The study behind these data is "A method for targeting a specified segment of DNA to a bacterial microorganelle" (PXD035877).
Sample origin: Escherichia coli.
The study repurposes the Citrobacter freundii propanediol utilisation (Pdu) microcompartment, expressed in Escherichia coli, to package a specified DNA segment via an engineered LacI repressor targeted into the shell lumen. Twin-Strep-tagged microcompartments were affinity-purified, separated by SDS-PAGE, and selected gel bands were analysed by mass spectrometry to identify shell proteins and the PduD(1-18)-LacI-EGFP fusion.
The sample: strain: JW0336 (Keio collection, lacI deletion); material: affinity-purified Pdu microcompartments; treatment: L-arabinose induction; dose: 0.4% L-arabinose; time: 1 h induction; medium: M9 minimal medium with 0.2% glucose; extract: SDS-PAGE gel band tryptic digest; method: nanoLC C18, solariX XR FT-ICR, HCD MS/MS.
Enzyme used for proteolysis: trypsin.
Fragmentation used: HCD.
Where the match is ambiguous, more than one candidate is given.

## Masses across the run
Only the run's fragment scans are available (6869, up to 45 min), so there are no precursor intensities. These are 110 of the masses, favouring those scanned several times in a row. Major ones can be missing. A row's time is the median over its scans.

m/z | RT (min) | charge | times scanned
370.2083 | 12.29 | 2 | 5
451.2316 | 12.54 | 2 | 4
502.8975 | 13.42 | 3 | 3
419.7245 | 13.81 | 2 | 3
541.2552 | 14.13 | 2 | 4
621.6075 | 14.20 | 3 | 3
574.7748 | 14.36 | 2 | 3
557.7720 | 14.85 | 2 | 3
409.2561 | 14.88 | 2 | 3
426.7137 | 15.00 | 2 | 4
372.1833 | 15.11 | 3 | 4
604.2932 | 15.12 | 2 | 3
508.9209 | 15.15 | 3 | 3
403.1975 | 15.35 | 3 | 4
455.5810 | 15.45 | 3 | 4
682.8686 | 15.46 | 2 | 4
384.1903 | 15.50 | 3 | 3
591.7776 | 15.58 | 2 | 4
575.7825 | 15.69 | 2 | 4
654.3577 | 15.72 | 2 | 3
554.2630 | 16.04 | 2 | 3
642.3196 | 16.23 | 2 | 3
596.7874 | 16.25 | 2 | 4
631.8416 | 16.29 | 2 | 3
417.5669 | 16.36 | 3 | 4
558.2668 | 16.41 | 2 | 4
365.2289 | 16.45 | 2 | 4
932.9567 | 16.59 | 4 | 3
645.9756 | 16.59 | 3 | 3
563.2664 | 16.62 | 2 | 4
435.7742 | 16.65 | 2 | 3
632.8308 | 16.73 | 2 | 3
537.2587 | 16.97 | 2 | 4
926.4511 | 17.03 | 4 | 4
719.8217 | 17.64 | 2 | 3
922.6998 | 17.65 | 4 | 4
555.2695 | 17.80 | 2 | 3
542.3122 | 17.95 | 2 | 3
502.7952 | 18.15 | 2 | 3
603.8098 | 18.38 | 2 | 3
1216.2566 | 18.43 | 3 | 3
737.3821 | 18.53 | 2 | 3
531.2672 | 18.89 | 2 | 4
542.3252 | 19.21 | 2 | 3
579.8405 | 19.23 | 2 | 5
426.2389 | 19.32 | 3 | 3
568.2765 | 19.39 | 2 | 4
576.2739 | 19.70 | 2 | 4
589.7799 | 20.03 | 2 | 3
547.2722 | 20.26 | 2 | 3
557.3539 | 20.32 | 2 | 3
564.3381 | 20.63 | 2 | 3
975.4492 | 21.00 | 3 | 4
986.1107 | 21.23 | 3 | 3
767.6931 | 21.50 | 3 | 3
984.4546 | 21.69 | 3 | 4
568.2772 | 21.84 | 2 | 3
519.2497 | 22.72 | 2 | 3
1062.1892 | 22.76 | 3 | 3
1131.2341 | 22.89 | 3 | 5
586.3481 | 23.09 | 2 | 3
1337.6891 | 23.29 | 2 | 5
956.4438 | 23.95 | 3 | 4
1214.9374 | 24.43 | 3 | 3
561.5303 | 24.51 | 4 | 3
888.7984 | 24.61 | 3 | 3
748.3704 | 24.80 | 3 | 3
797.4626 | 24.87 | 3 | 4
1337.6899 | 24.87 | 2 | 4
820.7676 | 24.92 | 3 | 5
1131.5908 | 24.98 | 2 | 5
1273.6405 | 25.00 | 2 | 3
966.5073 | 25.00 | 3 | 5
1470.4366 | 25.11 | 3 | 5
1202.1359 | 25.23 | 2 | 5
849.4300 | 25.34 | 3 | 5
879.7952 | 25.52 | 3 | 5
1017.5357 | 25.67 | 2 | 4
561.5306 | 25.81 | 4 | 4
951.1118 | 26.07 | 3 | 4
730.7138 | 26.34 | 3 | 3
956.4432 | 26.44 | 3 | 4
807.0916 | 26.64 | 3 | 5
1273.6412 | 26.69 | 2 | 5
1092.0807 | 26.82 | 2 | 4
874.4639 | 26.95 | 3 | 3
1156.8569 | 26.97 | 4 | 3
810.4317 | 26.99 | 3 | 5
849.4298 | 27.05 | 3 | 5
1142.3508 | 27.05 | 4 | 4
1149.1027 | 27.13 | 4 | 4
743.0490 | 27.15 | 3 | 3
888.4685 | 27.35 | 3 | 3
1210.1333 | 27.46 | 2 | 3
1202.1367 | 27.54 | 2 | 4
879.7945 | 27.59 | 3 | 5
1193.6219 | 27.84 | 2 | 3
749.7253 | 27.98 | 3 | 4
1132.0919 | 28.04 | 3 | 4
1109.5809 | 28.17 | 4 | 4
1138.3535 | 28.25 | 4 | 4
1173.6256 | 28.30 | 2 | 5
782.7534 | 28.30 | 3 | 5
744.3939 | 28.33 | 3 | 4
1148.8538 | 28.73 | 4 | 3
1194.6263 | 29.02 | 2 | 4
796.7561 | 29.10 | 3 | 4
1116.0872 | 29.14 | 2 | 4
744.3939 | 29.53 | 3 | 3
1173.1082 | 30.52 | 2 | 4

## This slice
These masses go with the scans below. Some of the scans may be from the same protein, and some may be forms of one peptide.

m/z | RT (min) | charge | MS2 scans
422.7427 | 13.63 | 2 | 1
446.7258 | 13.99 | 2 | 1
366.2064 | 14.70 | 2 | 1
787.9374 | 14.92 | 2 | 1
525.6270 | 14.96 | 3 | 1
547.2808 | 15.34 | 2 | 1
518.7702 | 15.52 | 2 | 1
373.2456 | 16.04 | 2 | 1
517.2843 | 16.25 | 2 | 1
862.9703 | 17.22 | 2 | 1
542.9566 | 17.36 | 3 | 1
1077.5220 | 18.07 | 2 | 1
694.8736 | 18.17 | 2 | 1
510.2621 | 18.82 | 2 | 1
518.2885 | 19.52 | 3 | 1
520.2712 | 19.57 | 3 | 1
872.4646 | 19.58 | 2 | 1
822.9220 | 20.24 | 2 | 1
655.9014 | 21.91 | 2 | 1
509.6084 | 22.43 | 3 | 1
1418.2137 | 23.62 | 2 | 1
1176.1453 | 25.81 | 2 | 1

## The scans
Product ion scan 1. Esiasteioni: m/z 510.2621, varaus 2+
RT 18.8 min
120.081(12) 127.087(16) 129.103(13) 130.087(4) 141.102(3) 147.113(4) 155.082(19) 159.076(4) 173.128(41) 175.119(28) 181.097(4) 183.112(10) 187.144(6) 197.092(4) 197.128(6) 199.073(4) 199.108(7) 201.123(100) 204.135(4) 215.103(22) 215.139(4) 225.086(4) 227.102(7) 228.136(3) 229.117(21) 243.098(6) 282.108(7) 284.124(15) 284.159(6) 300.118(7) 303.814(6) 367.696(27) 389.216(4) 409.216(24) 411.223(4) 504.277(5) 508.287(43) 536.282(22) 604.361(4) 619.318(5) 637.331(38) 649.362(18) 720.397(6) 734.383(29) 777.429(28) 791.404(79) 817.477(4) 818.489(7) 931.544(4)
Sequence: DLGPEVSFR
Conf.: high
Peak identities: y1 (175.119) | y3 (409.216) | y4 (508.287) | y5 (637.331) | y6 (734.383) | y6++ (367.696) | y7 (791.404) | b2 (229.117) | y5-H2O (619.318) | a2 (201.123) | internal GP-CO (127.087) | internal GP (155.082) | internal PE-CO (199.108) | internal PE (227.102) | internal GPE (284.124) | immonium F (120.081)

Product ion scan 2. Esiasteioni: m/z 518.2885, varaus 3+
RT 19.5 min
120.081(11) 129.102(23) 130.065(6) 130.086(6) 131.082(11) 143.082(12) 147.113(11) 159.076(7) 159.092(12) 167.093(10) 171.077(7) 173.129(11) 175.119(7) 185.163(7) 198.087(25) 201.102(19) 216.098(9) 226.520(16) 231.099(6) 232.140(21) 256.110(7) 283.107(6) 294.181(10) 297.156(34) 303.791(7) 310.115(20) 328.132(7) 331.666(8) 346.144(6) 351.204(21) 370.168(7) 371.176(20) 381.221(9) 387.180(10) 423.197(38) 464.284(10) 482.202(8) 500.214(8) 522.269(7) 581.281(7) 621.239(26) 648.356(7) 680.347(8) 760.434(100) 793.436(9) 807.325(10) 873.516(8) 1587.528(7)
Sequence: GTVIDH(cam)IPAQIGFK
Conf.: very low
Lower-ranked matches: GTVID(cam)HIPAQIGFK - very low
Peak identities (top candidate): y1 (147.113) | y2 (294.181) | y3 (351.204) | y4 (464.284) | y7 (760.434) | y8 (873.516) | y11++ (648.356) | b2 (159.076) | b6 (680.347) | b7 (793.436) | y1-H2O (129.102) | y1-NH3 (130.086) | b6-H2O++ (331.666) | a2 (131.082) | internal PAQ (297.156) | internal IDH(cam) (423.197) | internal VIDH(cam) (522.269) | immonium F (120.081)

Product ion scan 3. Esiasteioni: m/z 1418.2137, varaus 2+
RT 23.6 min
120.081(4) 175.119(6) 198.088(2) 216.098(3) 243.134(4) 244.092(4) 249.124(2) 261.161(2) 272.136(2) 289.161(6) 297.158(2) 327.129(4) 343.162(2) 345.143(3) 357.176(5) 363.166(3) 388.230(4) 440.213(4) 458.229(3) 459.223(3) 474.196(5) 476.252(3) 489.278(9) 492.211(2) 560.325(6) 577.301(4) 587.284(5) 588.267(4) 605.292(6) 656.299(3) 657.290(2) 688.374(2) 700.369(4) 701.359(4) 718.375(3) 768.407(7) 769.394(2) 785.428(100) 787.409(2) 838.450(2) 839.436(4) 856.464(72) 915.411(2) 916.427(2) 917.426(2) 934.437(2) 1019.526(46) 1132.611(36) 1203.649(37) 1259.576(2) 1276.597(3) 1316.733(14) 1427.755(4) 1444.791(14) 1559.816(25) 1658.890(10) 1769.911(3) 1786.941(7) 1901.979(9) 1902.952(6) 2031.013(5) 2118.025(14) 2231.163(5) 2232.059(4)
Sequence: IENTFLSEDQVDQLALYAPQATVNR
Conf.: high
Peak identities: y1 (175.119) | y2 (289.161) | y3 (388.230) | y4 (489.278) | y6 (688.374) | y7 (785.428) | y8 (856.464) | y9 (1019.526) | y10 (1132.611) | y11 (1203.649) | y12 (1316.733) | y13 (1444.791) | y14 (1559.816) | y15 (1658.890) | y16 (1786.941) | y17 (1901.979) | y18 (2031.013) | b2 (243.134) | b3 (357.176) | b4 (458.229) | b5 (605.292) | b6 (718.375) | b11 (1276.597) | y2-NH3 (272.136) | y7-NH3 (768.407) | y8-H2O (838.450) | y8-NH3 (839.436) | y13-NH3 (1427.755) | y16-NH3 (1769.911) | b4-H2O (440.213) | b5-H2O (587.284) | b5-NH3 (588.267) | b6-H2O (700.369) | b8-NH3 (917.426) | b11-NH3 (1259.576) | a5 (577.301) | internal NT-H2O (198.088) | internal NT (216.098) | internal EN (244.092) | internal TF (249.124) | internal FL (261.161) | internal APQ (297.158) | internal ENT-H2O (327.129) | internal DQV (343.162) | internal ENT (345.143) | internal NTF (363.166) | internal NTFL (476.252) | internal ENTF (492.211) | immonium F (120.081)

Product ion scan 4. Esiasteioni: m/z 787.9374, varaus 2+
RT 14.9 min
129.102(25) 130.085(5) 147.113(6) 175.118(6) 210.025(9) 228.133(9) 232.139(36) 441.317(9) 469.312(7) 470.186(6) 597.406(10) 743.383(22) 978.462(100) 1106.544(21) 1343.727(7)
Sequence: KLNIKPGQTTFDGR
Conf.: fairly high
Peak identities: y1 (175.118) | y2 (232.139) | y9 (978.462) | y10 (1106.544) | b4 (469.312) | b5 (597.406) | b12 (1343.727) | a4 (441.317) | internal LN (228.133)

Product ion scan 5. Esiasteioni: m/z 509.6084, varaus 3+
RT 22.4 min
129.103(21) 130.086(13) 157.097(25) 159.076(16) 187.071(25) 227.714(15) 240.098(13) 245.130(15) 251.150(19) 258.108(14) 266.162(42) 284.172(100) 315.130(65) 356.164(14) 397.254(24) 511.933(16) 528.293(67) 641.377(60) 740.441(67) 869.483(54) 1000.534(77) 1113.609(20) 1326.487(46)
Sequence: VGEQLMEVLMLHK
Conf.: high
Peak identities: y2 (284.172) | y3 (397.254) | y4 (528.293) | y5 (641.377) | y6 (740.441) | y7 (869.483) | y8 (1000.534) | y9 (1113.609) | b2 (157.097) | y1-NH3 (130.086) | y2-H2O (266.162) | a2 (129.103) | internal GE-CO (159.076) | internal GE (187.071) | internal EQ-H2O (240.098) | internal LM (245.130) | internal LH (251.150) | internal EQ (258.108) | internal GEQ (315.130)

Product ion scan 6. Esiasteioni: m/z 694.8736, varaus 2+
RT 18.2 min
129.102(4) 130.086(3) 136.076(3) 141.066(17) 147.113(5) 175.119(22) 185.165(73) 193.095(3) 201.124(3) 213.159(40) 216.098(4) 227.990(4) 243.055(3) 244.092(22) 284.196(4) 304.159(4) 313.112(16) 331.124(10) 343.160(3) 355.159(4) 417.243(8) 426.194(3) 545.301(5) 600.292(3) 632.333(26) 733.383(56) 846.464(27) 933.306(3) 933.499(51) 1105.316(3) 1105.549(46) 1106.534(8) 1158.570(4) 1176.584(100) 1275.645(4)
Sequence: LVAD(cam)SITSQLER
Conf.: fairly high
Peak identities: y1 (175.119) | y2 (304.159) | y3 (417.243) | y4 (545.301) | y5 (632.333) | y6 (733.383) | y7 (846.464) | y8 (933.499) | y9 (1105.549) | y10 (1176.584) | y11 (1275.645) | b2 (213.159) | b3 (284.196) | y10-H2O (1158.570) | a2 (185.165) | internal SI (201.124) | internal SQ (216.098) | internal AD(cam) (244.092) | internal AD(cam)S-H2O (313.112) | internal AD(cam)S (331.124) | internal VAD(cam) (343.160)

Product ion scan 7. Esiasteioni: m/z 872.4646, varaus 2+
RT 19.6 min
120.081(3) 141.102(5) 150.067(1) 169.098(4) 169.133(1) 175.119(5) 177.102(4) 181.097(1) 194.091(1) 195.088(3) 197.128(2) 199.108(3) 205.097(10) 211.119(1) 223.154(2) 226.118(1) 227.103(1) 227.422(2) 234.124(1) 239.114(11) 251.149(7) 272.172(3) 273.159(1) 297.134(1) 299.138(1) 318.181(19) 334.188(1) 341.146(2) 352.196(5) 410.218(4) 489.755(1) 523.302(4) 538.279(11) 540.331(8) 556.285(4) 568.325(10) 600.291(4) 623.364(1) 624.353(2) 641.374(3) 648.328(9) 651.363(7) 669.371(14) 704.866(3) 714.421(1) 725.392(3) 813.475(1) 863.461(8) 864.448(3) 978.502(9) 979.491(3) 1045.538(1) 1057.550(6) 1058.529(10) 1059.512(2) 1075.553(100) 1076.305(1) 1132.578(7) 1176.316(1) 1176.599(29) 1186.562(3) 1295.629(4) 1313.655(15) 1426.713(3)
Sequence: GFILHTPPSNFASSIR
Conf.: high
Peak identities: y1 (175.119) | y9 (978.502) | y9++ (489.755) | y10 (1075.553) | y10++ (538.279) | y11 (1176.599) | y12 (1313.655) | b2 (205.097) | b3 (318.181) | b5 (568.325) | b6 (669.371) | y10-H2O (1057.550) | y10-NH3 (1058.529) | y12-H2O++ (648.328) | y13-H2O++ (704.866) | b6-H2O (651.363) | a2 (177.102) | a5 (540.331) | a6 (641.374) | internal TP-H2O (181.097) | internal TP (199.108) | internal HT-CO (211.119) | internal LH-CO (223.154) | internal HT (239.114) | internal LH (251.149) | internal LHT-H2O (334.188) | internal LHT (352.196) | immonium F (120.081)

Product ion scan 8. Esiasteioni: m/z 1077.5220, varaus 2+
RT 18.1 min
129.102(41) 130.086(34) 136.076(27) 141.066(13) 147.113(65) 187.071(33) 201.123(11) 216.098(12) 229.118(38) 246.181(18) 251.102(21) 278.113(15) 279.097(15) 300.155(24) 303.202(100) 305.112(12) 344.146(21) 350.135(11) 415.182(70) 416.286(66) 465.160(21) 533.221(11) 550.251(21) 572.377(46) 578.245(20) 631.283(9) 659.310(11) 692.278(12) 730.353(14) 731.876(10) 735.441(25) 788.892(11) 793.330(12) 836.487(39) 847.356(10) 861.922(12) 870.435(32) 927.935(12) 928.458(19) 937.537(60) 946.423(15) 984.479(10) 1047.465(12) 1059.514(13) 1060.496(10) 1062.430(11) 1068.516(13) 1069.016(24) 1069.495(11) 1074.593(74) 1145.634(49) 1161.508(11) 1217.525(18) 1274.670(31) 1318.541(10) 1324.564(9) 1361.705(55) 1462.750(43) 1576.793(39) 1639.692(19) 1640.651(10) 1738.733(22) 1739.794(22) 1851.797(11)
Sequence: ADIDYNTSEAHTTYGVIGVK
Conf.: high
Peak identities: y1 (147.113) | y2 (246.181) | y3 (303.202) | y4 (416.286) | y6 (572.377) | y7 (735.441) | y8 (836.487) | y9 (937.537) | y10 (1074.593) | y11 (1145.634) | y12 (1274.670) | y13 (1361.705) | y14 (1462.750) | y14++ (731.876) | y15 (1576.793) | y15++ (788.892) | y16++ (870.435) | y17++ (927.935) | y18++ (984.479) | b2 (187.071) | b3 (300.155) | b4 (415.182) | b5 (578.245) | b7 (793.330) | b12 (1318.541) | b15 (1639.692) | b16 (1738.733) | y1-H2O (129.102) | y1-NH3 (130.086) | y16-NH3++ (861.922) | b10-H2O (1062.430) | b18-NH3++ (946.423) | a5 (550.251) | precursor-H2O++ (1068.516) | precursor-NH3++ (1069.016) | internal DI-CO (201.123) | internal NT (216.098) | internal DI (229.118) | internal DY-CO (251.102) | internal YN (278.113) | internal DY (279.097) | internal DID (344.146) | immonium Y (136.076)

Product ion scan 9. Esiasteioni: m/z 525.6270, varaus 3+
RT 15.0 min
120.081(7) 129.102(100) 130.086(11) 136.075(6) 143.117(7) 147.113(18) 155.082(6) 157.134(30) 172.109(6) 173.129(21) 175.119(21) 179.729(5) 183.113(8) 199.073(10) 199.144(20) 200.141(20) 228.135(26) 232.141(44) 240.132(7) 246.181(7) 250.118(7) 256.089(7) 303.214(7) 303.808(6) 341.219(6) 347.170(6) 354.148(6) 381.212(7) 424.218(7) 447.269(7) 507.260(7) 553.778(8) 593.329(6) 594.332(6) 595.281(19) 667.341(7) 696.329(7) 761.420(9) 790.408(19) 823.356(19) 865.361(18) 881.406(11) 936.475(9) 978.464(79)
The same neutral mass as scan 4, in a different charge state and at about the same time. The peaks in common include scan 4's y1, y2 and y9.
Sequence: KLNIKPGQTTFDGR
Conf.: high
Peak identities: y1 (175.119) | y2 (232.141) | y3 (347.170) | y5 (595.281) | y6 (696.329) | y8 (881.406) | y9 (978.464) | y10++ (553.778) | y12++ (667.341) | internal LNI (341.219) | immonium F (120.081)

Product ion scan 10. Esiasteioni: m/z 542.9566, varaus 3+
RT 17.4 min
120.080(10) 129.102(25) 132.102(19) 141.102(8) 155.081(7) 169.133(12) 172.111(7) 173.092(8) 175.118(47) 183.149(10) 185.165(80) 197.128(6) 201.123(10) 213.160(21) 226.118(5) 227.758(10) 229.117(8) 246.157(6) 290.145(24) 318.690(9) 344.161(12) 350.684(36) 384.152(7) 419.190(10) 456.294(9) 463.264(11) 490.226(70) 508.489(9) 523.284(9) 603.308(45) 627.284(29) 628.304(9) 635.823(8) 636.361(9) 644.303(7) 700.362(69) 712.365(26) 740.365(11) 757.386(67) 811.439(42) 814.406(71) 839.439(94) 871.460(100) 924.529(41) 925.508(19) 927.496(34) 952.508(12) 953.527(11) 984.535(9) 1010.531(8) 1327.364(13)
Sequence: LDKPVM(ox)LGGPLAEDR
Conf.: high
Peak identities: y1 (175.118) | y2 (290.145) | y3 (419.190) | y4 (490.226) | y5 (603.308) | y7 (757.386) | y8 (814.406) | y12++ (635.823) | b2 (229.117) | b6 (700.362) | b6++ (350.684) | b9 (927.496) | y7-NH3 (740.365) | y10-CH4SO (1010.531) | a2 (201.123) | internal GP (155.081) | internal PV-CO (169.133) | internal PV (197.128) | internal PVM(ox) (344.161)

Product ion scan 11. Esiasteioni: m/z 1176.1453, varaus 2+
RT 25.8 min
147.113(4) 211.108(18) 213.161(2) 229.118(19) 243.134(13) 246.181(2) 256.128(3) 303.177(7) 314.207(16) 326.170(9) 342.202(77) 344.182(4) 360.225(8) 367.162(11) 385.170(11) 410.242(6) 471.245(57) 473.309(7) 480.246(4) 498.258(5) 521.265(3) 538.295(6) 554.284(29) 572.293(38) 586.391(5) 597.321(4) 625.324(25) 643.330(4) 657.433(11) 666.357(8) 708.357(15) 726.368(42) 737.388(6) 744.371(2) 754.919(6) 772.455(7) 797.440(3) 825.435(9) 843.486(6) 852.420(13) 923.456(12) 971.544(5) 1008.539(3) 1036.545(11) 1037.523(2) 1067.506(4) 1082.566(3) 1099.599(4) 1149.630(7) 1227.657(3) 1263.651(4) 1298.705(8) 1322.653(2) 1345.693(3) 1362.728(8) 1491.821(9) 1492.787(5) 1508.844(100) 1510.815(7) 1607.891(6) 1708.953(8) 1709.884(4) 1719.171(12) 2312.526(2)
Sequence: (ac)-SVIETATVPLAQQQADALLNVK
Conf.: high
Peak identities: y1 (147.113) | y2 (246.181) | y3 (360.225) | y4 (473.309) | y5 (586.391) | y6 (657.433) | y7 (772.455) | y8 (843.486) | y9 (971.544) | y10 (1099.599) | y11 (1227.657) | y12 (1298.705) | y14 (1508.844) | y14++ (754.919) | y15 (1607.891) | y16 (1708.953) | b2 (229.118) | b3 (342.202) | b4 (471.245) | b5 (572.293) | b6 (643.330) | b7 (744.371) | y10-NH3 (1082.566) | y14-NH3 (1491.821) | b2-H2O (211.108) | b5-H2O (554.284) | b6-H2O (625.324) | b7-H2O (726.368) | b8-H2O (825.435) | b13-H2O (1362.728) | a3 (314.207) | internal VI (213.161) | internal IE (243.134) | internal IET-H2O (326.170) | internal IET (344.182) | internal PLAQ (410.242) | internal PLAQQ (538.295) | internal PLAQQQ (666.357)

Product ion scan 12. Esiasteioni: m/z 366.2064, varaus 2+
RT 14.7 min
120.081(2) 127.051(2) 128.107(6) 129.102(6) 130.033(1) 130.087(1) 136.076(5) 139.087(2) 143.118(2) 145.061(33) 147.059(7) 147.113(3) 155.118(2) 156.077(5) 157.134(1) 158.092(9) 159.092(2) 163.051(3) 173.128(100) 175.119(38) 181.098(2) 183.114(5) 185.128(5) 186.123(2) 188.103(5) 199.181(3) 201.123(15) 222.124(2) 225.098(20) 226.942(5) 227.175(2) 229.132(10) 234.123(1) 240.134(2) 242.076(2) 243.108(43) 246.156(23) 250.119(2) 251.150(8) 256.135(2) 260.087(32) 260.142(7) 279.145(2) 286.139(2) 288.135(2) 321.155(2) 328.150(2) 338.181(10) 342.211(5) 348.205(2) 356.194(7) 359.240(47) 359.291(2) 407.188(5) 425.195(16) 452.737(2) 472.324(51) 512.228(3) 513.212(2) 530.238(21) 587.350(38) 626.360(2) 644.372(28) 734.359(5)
Sequence: SGDLLAR
Conf.: high
Peak identities: y1 (175.119) | y2 (246.156) | y3 (359.240) | y4 (472.324) | y5 (587.350) | y6 (644.372) | b2 (145.061) | b3 (260.087) | y1-NH3 (158.092) | y2-NH3 (229.132) | y3-NH3 (342.211) | y6-H2O (626.360) | b2-H2O (127.051) | b3-H2O (242.076) | internal LA-CO (157.134) | internal LA (185.128) | internal LL-CO (199.181) | internal LL (227.175) | internal GDL (286.139)

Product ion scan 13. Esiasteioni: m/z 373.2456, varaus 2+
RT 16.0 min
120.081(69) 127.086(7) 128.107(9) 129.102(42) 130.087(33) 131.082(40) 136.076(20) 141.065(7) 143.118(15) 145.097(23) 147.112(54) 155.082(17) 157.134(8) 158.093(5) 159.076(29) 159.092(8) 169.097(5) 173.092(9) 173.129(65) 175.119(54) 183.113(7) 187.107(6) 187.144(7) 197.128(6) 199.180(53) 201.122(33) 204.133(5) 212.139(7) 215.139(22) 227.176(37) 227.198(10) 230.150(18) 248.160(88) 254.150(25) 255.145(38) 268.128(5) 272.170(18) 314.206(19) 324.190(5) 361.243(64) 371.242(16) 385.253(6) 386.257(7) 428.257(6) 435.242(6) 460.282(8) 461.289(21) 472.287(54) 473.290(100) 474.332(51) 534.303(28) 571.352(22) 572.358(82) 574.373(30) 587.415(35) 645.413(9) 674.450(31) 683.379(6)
Sequence: ASLILTK
Conf.: low
Lower-ranked matches: ASILLTK - low
Peak identities (top candidate): y1 (147.112) | y2 (248.160) | y3 (361.243) | y4 (474.332) | y5 (587.415) | y6 (674.450) | b2 (159.076) | y1-H2O (129.102) | y1-NH3 (130.087) | y2-H2O (230.150) | b2-H2O (141.065) | b3-H2O (254.150) | a2 (131.082) | internal SLI (314.206)

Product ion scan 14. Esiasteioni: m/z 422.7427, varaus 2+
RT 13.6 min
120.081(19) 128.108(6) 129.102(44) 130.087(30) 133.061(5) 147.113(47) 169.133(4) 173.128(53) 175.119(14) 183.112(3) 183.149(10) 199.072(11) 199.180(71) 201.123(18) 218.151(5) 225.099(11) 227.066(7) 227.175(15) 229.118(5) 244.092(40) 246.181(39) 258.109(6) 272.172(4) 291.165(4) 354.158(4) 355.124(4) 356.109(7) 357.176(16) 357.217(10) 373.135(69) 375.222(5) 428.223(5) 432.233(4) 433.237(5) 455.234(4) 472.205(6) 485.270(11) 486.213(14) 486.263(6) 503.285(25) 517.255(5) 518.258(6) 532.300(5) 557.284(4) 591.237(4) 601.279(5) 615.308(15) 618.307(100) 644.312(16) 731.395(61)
Sequence: IIDQEVK
Conf.: high
Peak identities: y1 (147.113) | y2 (246.181) | y3 (375.222) | y4 (503.285) | y5 (618.307) | y6 (731.395) | b2 (227.175) | y1-H2O (129.102) | y1-NH3 (130.087) | y4-H2O (485.270) | y5-NH3 (601.279) | a2 (199.180) | internal ID-CO (201.123) | internal ID (229.118) | internal DQ (244.092) | internal QE (258.109) | internal DQE-H2O (355.124) | internal IDQ (357.176) | internal DQE (373.135) | internal DQEV (472.205)

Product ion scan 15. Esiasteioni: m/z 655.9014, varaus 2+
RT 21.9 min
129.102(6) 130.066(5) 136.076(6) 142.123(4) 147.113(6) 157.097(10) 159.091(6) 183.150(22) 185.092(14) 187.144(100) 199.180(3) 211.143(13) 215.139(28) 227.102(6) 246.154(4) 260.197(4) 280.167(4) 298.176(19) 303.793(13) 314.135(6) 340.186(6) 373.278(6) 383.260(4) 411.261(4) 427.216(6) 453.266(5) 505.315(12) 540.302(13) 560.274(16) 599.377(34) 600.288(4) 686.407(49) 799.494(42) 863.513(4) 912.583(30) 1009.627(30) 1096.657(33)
Sequence: TISPLISPELLK
Conf.: high
Peak identities: y1 (147.113) | y2 (260.197) | y3 (373.278) | y5 (599.377) | y6 (686.407) | y7 (799.494) | y8 (912.583) | y9 (1009.627) | y9++ (505.315) | y10 (1096.657) | b2 (215.139) | y1-H2O (129.102) | a2 (187.144) | internal SP-CO (157.097) | internal PL-CO (183.150) | internal SP (185.092) | internal PL (211.143) | internal PE (227.102) | internal ISP-H2O (280.167) | internal ISP (298.176) | internal SPE (314.135) | internal PEL (340.186) | internal ISPL (411.261) | internal ISPE (427.216)

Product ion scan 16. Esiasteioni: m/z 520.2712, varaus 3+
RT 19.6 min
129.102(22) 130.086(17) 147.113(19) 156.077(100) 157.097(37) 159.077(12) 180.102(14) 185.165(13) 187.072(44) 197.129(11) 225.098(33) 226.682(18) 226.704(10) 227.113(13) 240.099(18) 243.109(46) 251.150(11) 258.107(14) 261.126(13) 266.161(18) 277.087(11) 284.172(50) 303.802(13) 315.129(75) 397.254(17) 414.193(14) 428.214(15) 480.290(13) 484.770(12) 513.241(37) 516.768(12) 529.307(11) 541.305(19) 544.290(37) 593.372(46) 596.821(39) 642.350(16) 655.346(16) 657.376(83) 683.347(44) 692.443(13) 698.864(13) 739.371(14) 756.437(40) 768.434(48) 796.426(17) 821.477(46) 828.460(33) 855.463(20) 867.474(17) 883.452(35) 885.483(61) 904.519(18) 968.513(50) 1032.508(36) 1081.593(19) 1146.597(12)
Compared with scan 5, this peptide measures about 31.99 Da heavier. The peaks in common include that scan's b2, y2 and y3. Moved by the same mass: scan 5's y8 to 1032.508.
Sequence: VGEQLM(ox)EVLM(ox)LHK
Conf.: high
Peak identities: y1 (147.113) | y2 (284.172) | y3 (397.254) | y4 (544.290) | y5 (657.376) | y6 (756.437) | y7 (885.483) | y8 (1032.508) | y8++ (516.768) | b2 (157.097) | b4 (414.193) | y1-NH3 (130.086) | y2-H2O (266.161) | y4-CH4SO (480.290) | y5-CH4SO (593.372) | y6-CH4SO (692.443) | y7-H2O (867.474) | a2 (129.102) | internal GEQ (315.129) | internal GEQL (428.214)

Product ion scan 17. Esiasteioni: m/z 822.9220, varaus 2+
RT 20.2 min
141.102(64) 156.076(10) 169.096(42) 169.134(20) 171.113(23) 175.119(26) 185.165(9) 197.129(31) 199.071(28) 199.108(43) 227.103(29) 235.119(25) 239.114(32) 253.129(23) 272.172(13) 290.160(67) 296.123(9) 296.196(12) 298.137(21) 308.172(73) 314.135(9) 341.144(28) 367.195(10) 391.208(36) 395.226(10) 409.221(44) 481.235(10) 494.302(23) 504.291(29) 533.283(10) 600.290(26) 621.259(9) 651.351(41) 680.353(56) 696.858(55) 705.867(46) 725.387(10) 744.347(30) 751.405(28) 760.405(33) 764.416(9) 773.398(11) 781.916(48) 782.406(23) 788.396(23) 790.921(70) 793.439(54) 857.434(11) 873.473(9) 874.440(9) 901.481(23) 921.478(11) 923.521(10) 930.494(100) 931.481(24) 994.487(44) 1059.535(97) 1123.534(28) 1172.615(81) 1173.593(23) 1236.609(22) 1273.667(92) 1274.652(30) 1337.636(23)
Sequence: GIHTLEHLFAGFM(ox)R
Conf.: high
Peak identities: y1 (175.119) | y6 (744.347) | y7 (857.434) | y8 (994.487) | y9 (1123.534) | y10 (1236.609) | b2 (171.113) | b3 (308.172) | b4 (409.221) | b6 (651.351) | b7 (788.396) | b8 (901.481) | y5-CH4SO (533.283) | y6-CH4SO (680.353) | y7-CH4SO (793.439) | y8-CH4SO (930.494) | y9-CH4SO (1059.535) | y10-CH4SO (1172.615) | y11-CH4SO (1273.667) | b3-H2O (290.160) | b4-H2O (391.208) | b5-H2O (504.291) | a7 (760.405) | precursor-CH4SO++ (790.921)

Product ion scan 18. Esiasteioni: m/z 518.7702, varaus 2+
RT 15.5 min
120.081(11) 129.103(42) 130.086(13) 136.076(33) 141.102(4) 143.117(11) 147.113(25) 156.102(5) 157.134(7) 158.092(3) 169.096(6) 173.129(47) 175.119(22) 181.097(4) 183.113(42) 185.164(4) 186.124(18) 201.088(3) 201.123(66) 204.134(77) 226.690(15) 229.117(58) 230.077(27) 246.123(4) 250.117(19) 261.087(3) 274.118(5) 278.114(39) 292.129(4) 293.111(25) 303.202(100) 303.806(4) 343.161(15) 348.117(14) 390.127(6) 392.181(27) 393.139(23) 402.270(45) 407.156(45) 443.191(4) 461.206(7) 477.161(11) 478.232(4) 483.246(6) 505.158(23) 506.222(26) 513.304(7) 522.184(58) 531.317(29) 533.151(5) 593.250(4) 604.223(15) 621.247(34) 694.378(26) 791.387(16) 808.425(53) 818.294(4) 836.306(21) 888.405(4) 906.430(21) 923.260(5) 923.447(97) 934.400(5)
Sequence: IDNYEVVGK
Conf.: high
Peak identities: y1 (147.113) | y2 (204.134) | y3 (303.202) | y4 (402.270) | y5 (531.317) | y6 (694.378) | y7 (808.425) | y8 (923.447) | b2 (229.117) | b3 (343.161) | b4 (506.222) | y1-H2O (129.103) | y1-NH3 (130.086) | y2-H2O (186.124) | y5-H2O (513.304) | y7-NH3 (791.387) | a2 (201.123) | a4 (478.232) | internal DN (230.077) | internal NY-CO (250.117) | internal NY (278.114) | internal YE (293.111) | internal YEV (392.181) | internal DNY (393.139) | internal NYE (407.156) | internal DNYE (522.184) | immonium Y (136.076)

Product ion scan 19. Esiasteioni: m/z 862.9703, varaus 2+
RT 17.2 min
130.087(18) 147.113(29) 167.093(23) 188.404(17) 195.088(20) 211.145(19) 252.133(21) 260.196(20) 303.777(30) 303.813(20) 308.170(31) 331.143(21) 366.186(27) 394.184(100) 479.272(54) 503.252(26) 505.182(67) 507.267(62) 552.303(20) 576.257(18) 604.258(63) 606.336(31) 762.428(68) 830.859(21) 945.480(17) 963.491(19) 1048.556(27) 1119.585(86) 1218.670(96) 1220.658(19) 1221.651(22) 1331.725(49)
Sequence: AQGHIVAGQTPLYEIK
Conf.: high
Peak identities: y1 (147.113) | y2 (260.196) | y4 (552.303) | y6 (762.428) | y9 (1048.556) | y10 (1119.585) | y11 (1218.670) | b4 (394.184) | b5 (507.267) | b6 (606.336) | b10 (963.491) | y1-NH3 (130.087) | b10-H2O (945.480) | a4 (366.186) | a5 (479.272) | internal GH-CO (167.093) | internal GH (195.088) | internal PL (211.145) | internal GHI (308.170) | internal PLYE (503.252)

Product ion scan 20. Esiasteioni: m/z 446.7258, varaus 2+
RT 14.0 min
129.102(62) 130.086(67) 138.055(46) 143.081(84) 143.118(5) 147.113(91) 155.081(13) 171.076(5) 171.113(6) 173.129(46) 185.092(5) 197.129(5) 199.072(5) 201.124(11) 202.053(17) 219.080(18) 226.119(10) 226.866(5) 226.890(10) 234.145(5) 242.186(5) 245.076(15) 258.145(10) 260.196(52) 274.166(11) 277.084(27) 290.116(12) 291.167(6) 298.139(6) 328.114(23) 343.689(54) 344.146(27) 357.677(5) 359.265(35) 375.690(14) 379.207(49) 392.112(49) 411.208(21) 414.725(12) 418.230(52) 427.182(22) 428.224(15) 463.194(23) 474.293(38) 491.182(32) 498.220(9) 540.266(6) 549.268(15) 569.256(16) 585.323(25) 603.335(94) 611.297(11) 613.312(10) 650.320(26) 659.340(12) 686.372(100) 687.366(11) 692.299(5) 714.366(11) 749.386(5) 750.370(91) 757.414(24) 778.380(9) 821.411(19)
Sequence: AAM(ox)EDVLK
Conf.: high
Peak identities: y1 (147.113) | y2 (260.196) | y3 (359.265) | y4 (474.293) | y5 (603.335) | y6 (750.370) | y6++ (375.690) | y7 (821.411) | y7++ (411.208) | b2 (143.081) | b3 (290.116) | y1-H2O (129.102) | y1-NH3 (130.086) | y2-H2O (242.186) | y5-H2O (585.323) | y6-CH4SO (686.372) | y6-CH4SO++ (343.689) | y7-CH4SO (757.414) | y7-CH4SO++ (379.207) | b3-CH4SO (226.119) | b6-CH4SO (569.256) | precursor-CH4SO++ (414.725) | internal EDV (344.146) | internal M(ox)ED (392.112) | internal M(ox)EDV (491.182)

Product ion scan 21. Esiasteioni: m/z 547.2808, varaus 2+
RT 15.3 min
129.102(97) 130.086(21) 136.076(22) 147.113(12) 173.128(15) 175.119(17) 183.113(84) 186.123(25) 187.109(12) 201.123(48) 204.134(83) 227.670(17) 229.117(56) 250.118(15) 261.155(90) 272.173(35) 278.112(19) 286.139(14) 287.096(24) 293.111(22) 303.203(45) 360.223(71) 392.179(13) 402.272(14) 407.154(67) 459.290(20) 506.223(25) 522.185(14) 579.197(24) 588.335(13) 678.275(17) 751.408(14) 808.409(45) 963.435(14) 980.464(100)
Against scan 18, this peptide measures about 57.02 Da heavier. The peaks in common include that scan's b2, b4, y1, y2, y3 and y4. Shifted by that mass: scan 18's y5 to 588.335, y6 to 751.408, y8 to 980.464.
Sequence: IDNYE(cam)VVGK
Conf.: medium
Peak identities: y1 (147.113) | y2 (204.134) | y3 (303.203) | y4 (402.272) | y5 (588.335) | y6 (751.408) | y8 (980.464) | b2 (229.117) | b4 (506.223) | y1-H2O (129.102) | y1-NH3 (130.086) | y2-H2O (186.123) | y2-NH3 (187.109) | y8-NH3 (963.435) | a2 (201.123) | immonium Y (136.076)

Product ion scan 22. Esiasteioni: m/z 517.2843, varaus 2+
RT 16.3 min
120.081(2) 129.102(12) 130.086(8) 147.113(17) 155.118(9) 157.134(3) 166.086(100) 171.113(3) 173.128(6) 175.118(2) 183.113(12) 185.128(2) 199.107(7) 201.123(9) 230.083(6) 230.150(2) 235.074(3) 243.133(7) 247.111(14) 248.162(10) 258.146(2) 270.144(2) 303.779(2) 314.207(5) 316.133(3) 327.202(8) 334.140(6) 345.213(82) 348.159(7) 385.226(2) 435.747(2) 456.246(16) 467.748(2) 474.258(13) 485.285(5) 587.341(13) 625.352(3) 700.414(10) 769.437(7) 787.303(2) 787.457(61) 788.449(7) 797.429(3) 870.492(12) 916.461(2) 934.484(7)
Sequence: VM(ox)SLLEPTK
Conf.: high
Peak identities: y1 (147.113) | y2 (248.162) | y3 (345.213) | y4 (474.258) | y5 (587.341) | y6 (700.414) | y7 (787.457) | y8 (934.484) | y8++ (467.748) | b2 (247.111) | b3 (334.140) | y1-H2O (129.102) | y1-NH3 (130.086) | y2-H2O (230.150) | y3-H2O (327.202) | y4-H2O (456.246) | y7-H2O (769.437) | y7-H2O++ (385.226) | y8-CH4SO (870.492) | y8-CH4SO++ (435.747) | b2-CH4SO (183.113) | b3-CH4SO (270.144) | b3-H2O (316.133) | b6-CH4SO (625.352) | precursor-CH4SO++ (485.285) | internal PT-CO (171.113) | internal SL-CO (173.128) | internal PT (199.107) | internal SL (201.123) | internal M(ox)S (235.074) | internal LE (243.133) | internal SLL (314.207) | internal M(ox)SL (348.159)

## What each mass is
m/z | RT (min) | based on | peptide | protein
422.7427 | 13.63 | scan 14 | IIDQEVK | ftsH
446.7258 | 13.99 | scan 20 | AAM(ox)EDVLK | luxS
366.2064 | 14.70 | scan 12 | SGDLLAR | rimJ
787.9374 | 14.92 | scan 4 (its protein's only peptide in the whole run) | KLNIKPGQTTFDGR | nuoE (rests on one peptide)
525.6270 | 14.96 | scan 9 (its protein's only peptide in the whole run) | KLNIKPGQTTFDGR | nuoE (rests on one peptide)
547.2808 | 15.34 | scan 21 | IDNYE(cam)VVGK (uncertain) | pyrI, if the peptide is right
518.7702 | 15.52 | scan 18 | IDNYEVVGK | pyrI
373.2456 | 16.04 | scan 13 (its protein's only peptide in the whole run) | ASLILTK (I or L uncertain) | coaA (or a close relative) (rests on one peptide)
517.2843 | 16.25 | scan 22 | VM(ox)SLLEPTK | trpS
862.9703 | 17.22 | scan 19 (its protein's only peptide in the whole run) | AQGHIVAGQTPLYEIK | nagE (rests on one peptide)
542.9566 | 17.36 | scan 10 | LDKPVM(ox)LGGPLAEDR | yqgE
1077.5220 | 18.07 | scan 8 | ADIDYNTSEAHTTYGVIGVK | rpsC
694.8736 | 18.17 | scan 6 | LVAD(cam)SITSQLER | rpsC
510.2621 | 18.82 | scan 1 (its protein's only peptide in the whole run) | DLGPEVSFR | ynfG (rests on one peptide)
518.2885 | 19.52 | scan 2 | GTVIDH(cam)IPAQIGFK (only a guess) | pyrI, if the peptide is right
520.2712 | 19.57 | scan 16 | VGEQLM(ox)EVLM(ox)LHK | oppD
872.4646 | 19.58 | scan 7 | GFILHTPPSNFASSIR | yqgE
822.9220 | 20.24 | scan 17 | GIHTLEHLFAGFM(ox)R | luxS
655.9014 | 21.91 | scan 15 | TISPLISPELLK | fucU
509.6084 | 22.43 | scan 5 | VGEQLMEVLMLHK | oppD
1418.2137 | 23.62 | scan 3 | IENTFLSEDQVDQLALYAPQATVNR | pyrI
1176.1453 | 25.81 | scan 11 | (ac)-SVIETATVPLAQQQADALLNVK | oppD

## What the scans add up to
- Scans 3 and 18: 2 peptides of Aspartate carbamoyltransferase regulatory chain (pyrI, P0A7F5). These scans cover residues 61-94 of its 153 residues. Scans 2 and 21 may belong here too.
- Scans 5, 11 and 16: 2 peptides of Oligopeptide transport ATP-binding protein OppD (oppD, P76027). These scans cover residues 2-23 and 123-135 of its 337 residues.
- Scans 6 and 8: 2 peptides of Small ribosomal subunit protein uS3 (rpsC, P0A7V5). These scans cover residues 115-126 and 180-199 of its 233 residues.
- Scans 7 and 10: 2 peptides of UPF0301 protein YqgE (yqgE, Q8XCW1). These scans cover residues 68-98 of its 187 residues.
- Scans 17 and 20: 2 peptides of S-ribosylhomocysteine lyase (luxS, Q8X902). These scans cover residues 52-65 and 106-113 of its 171 residues.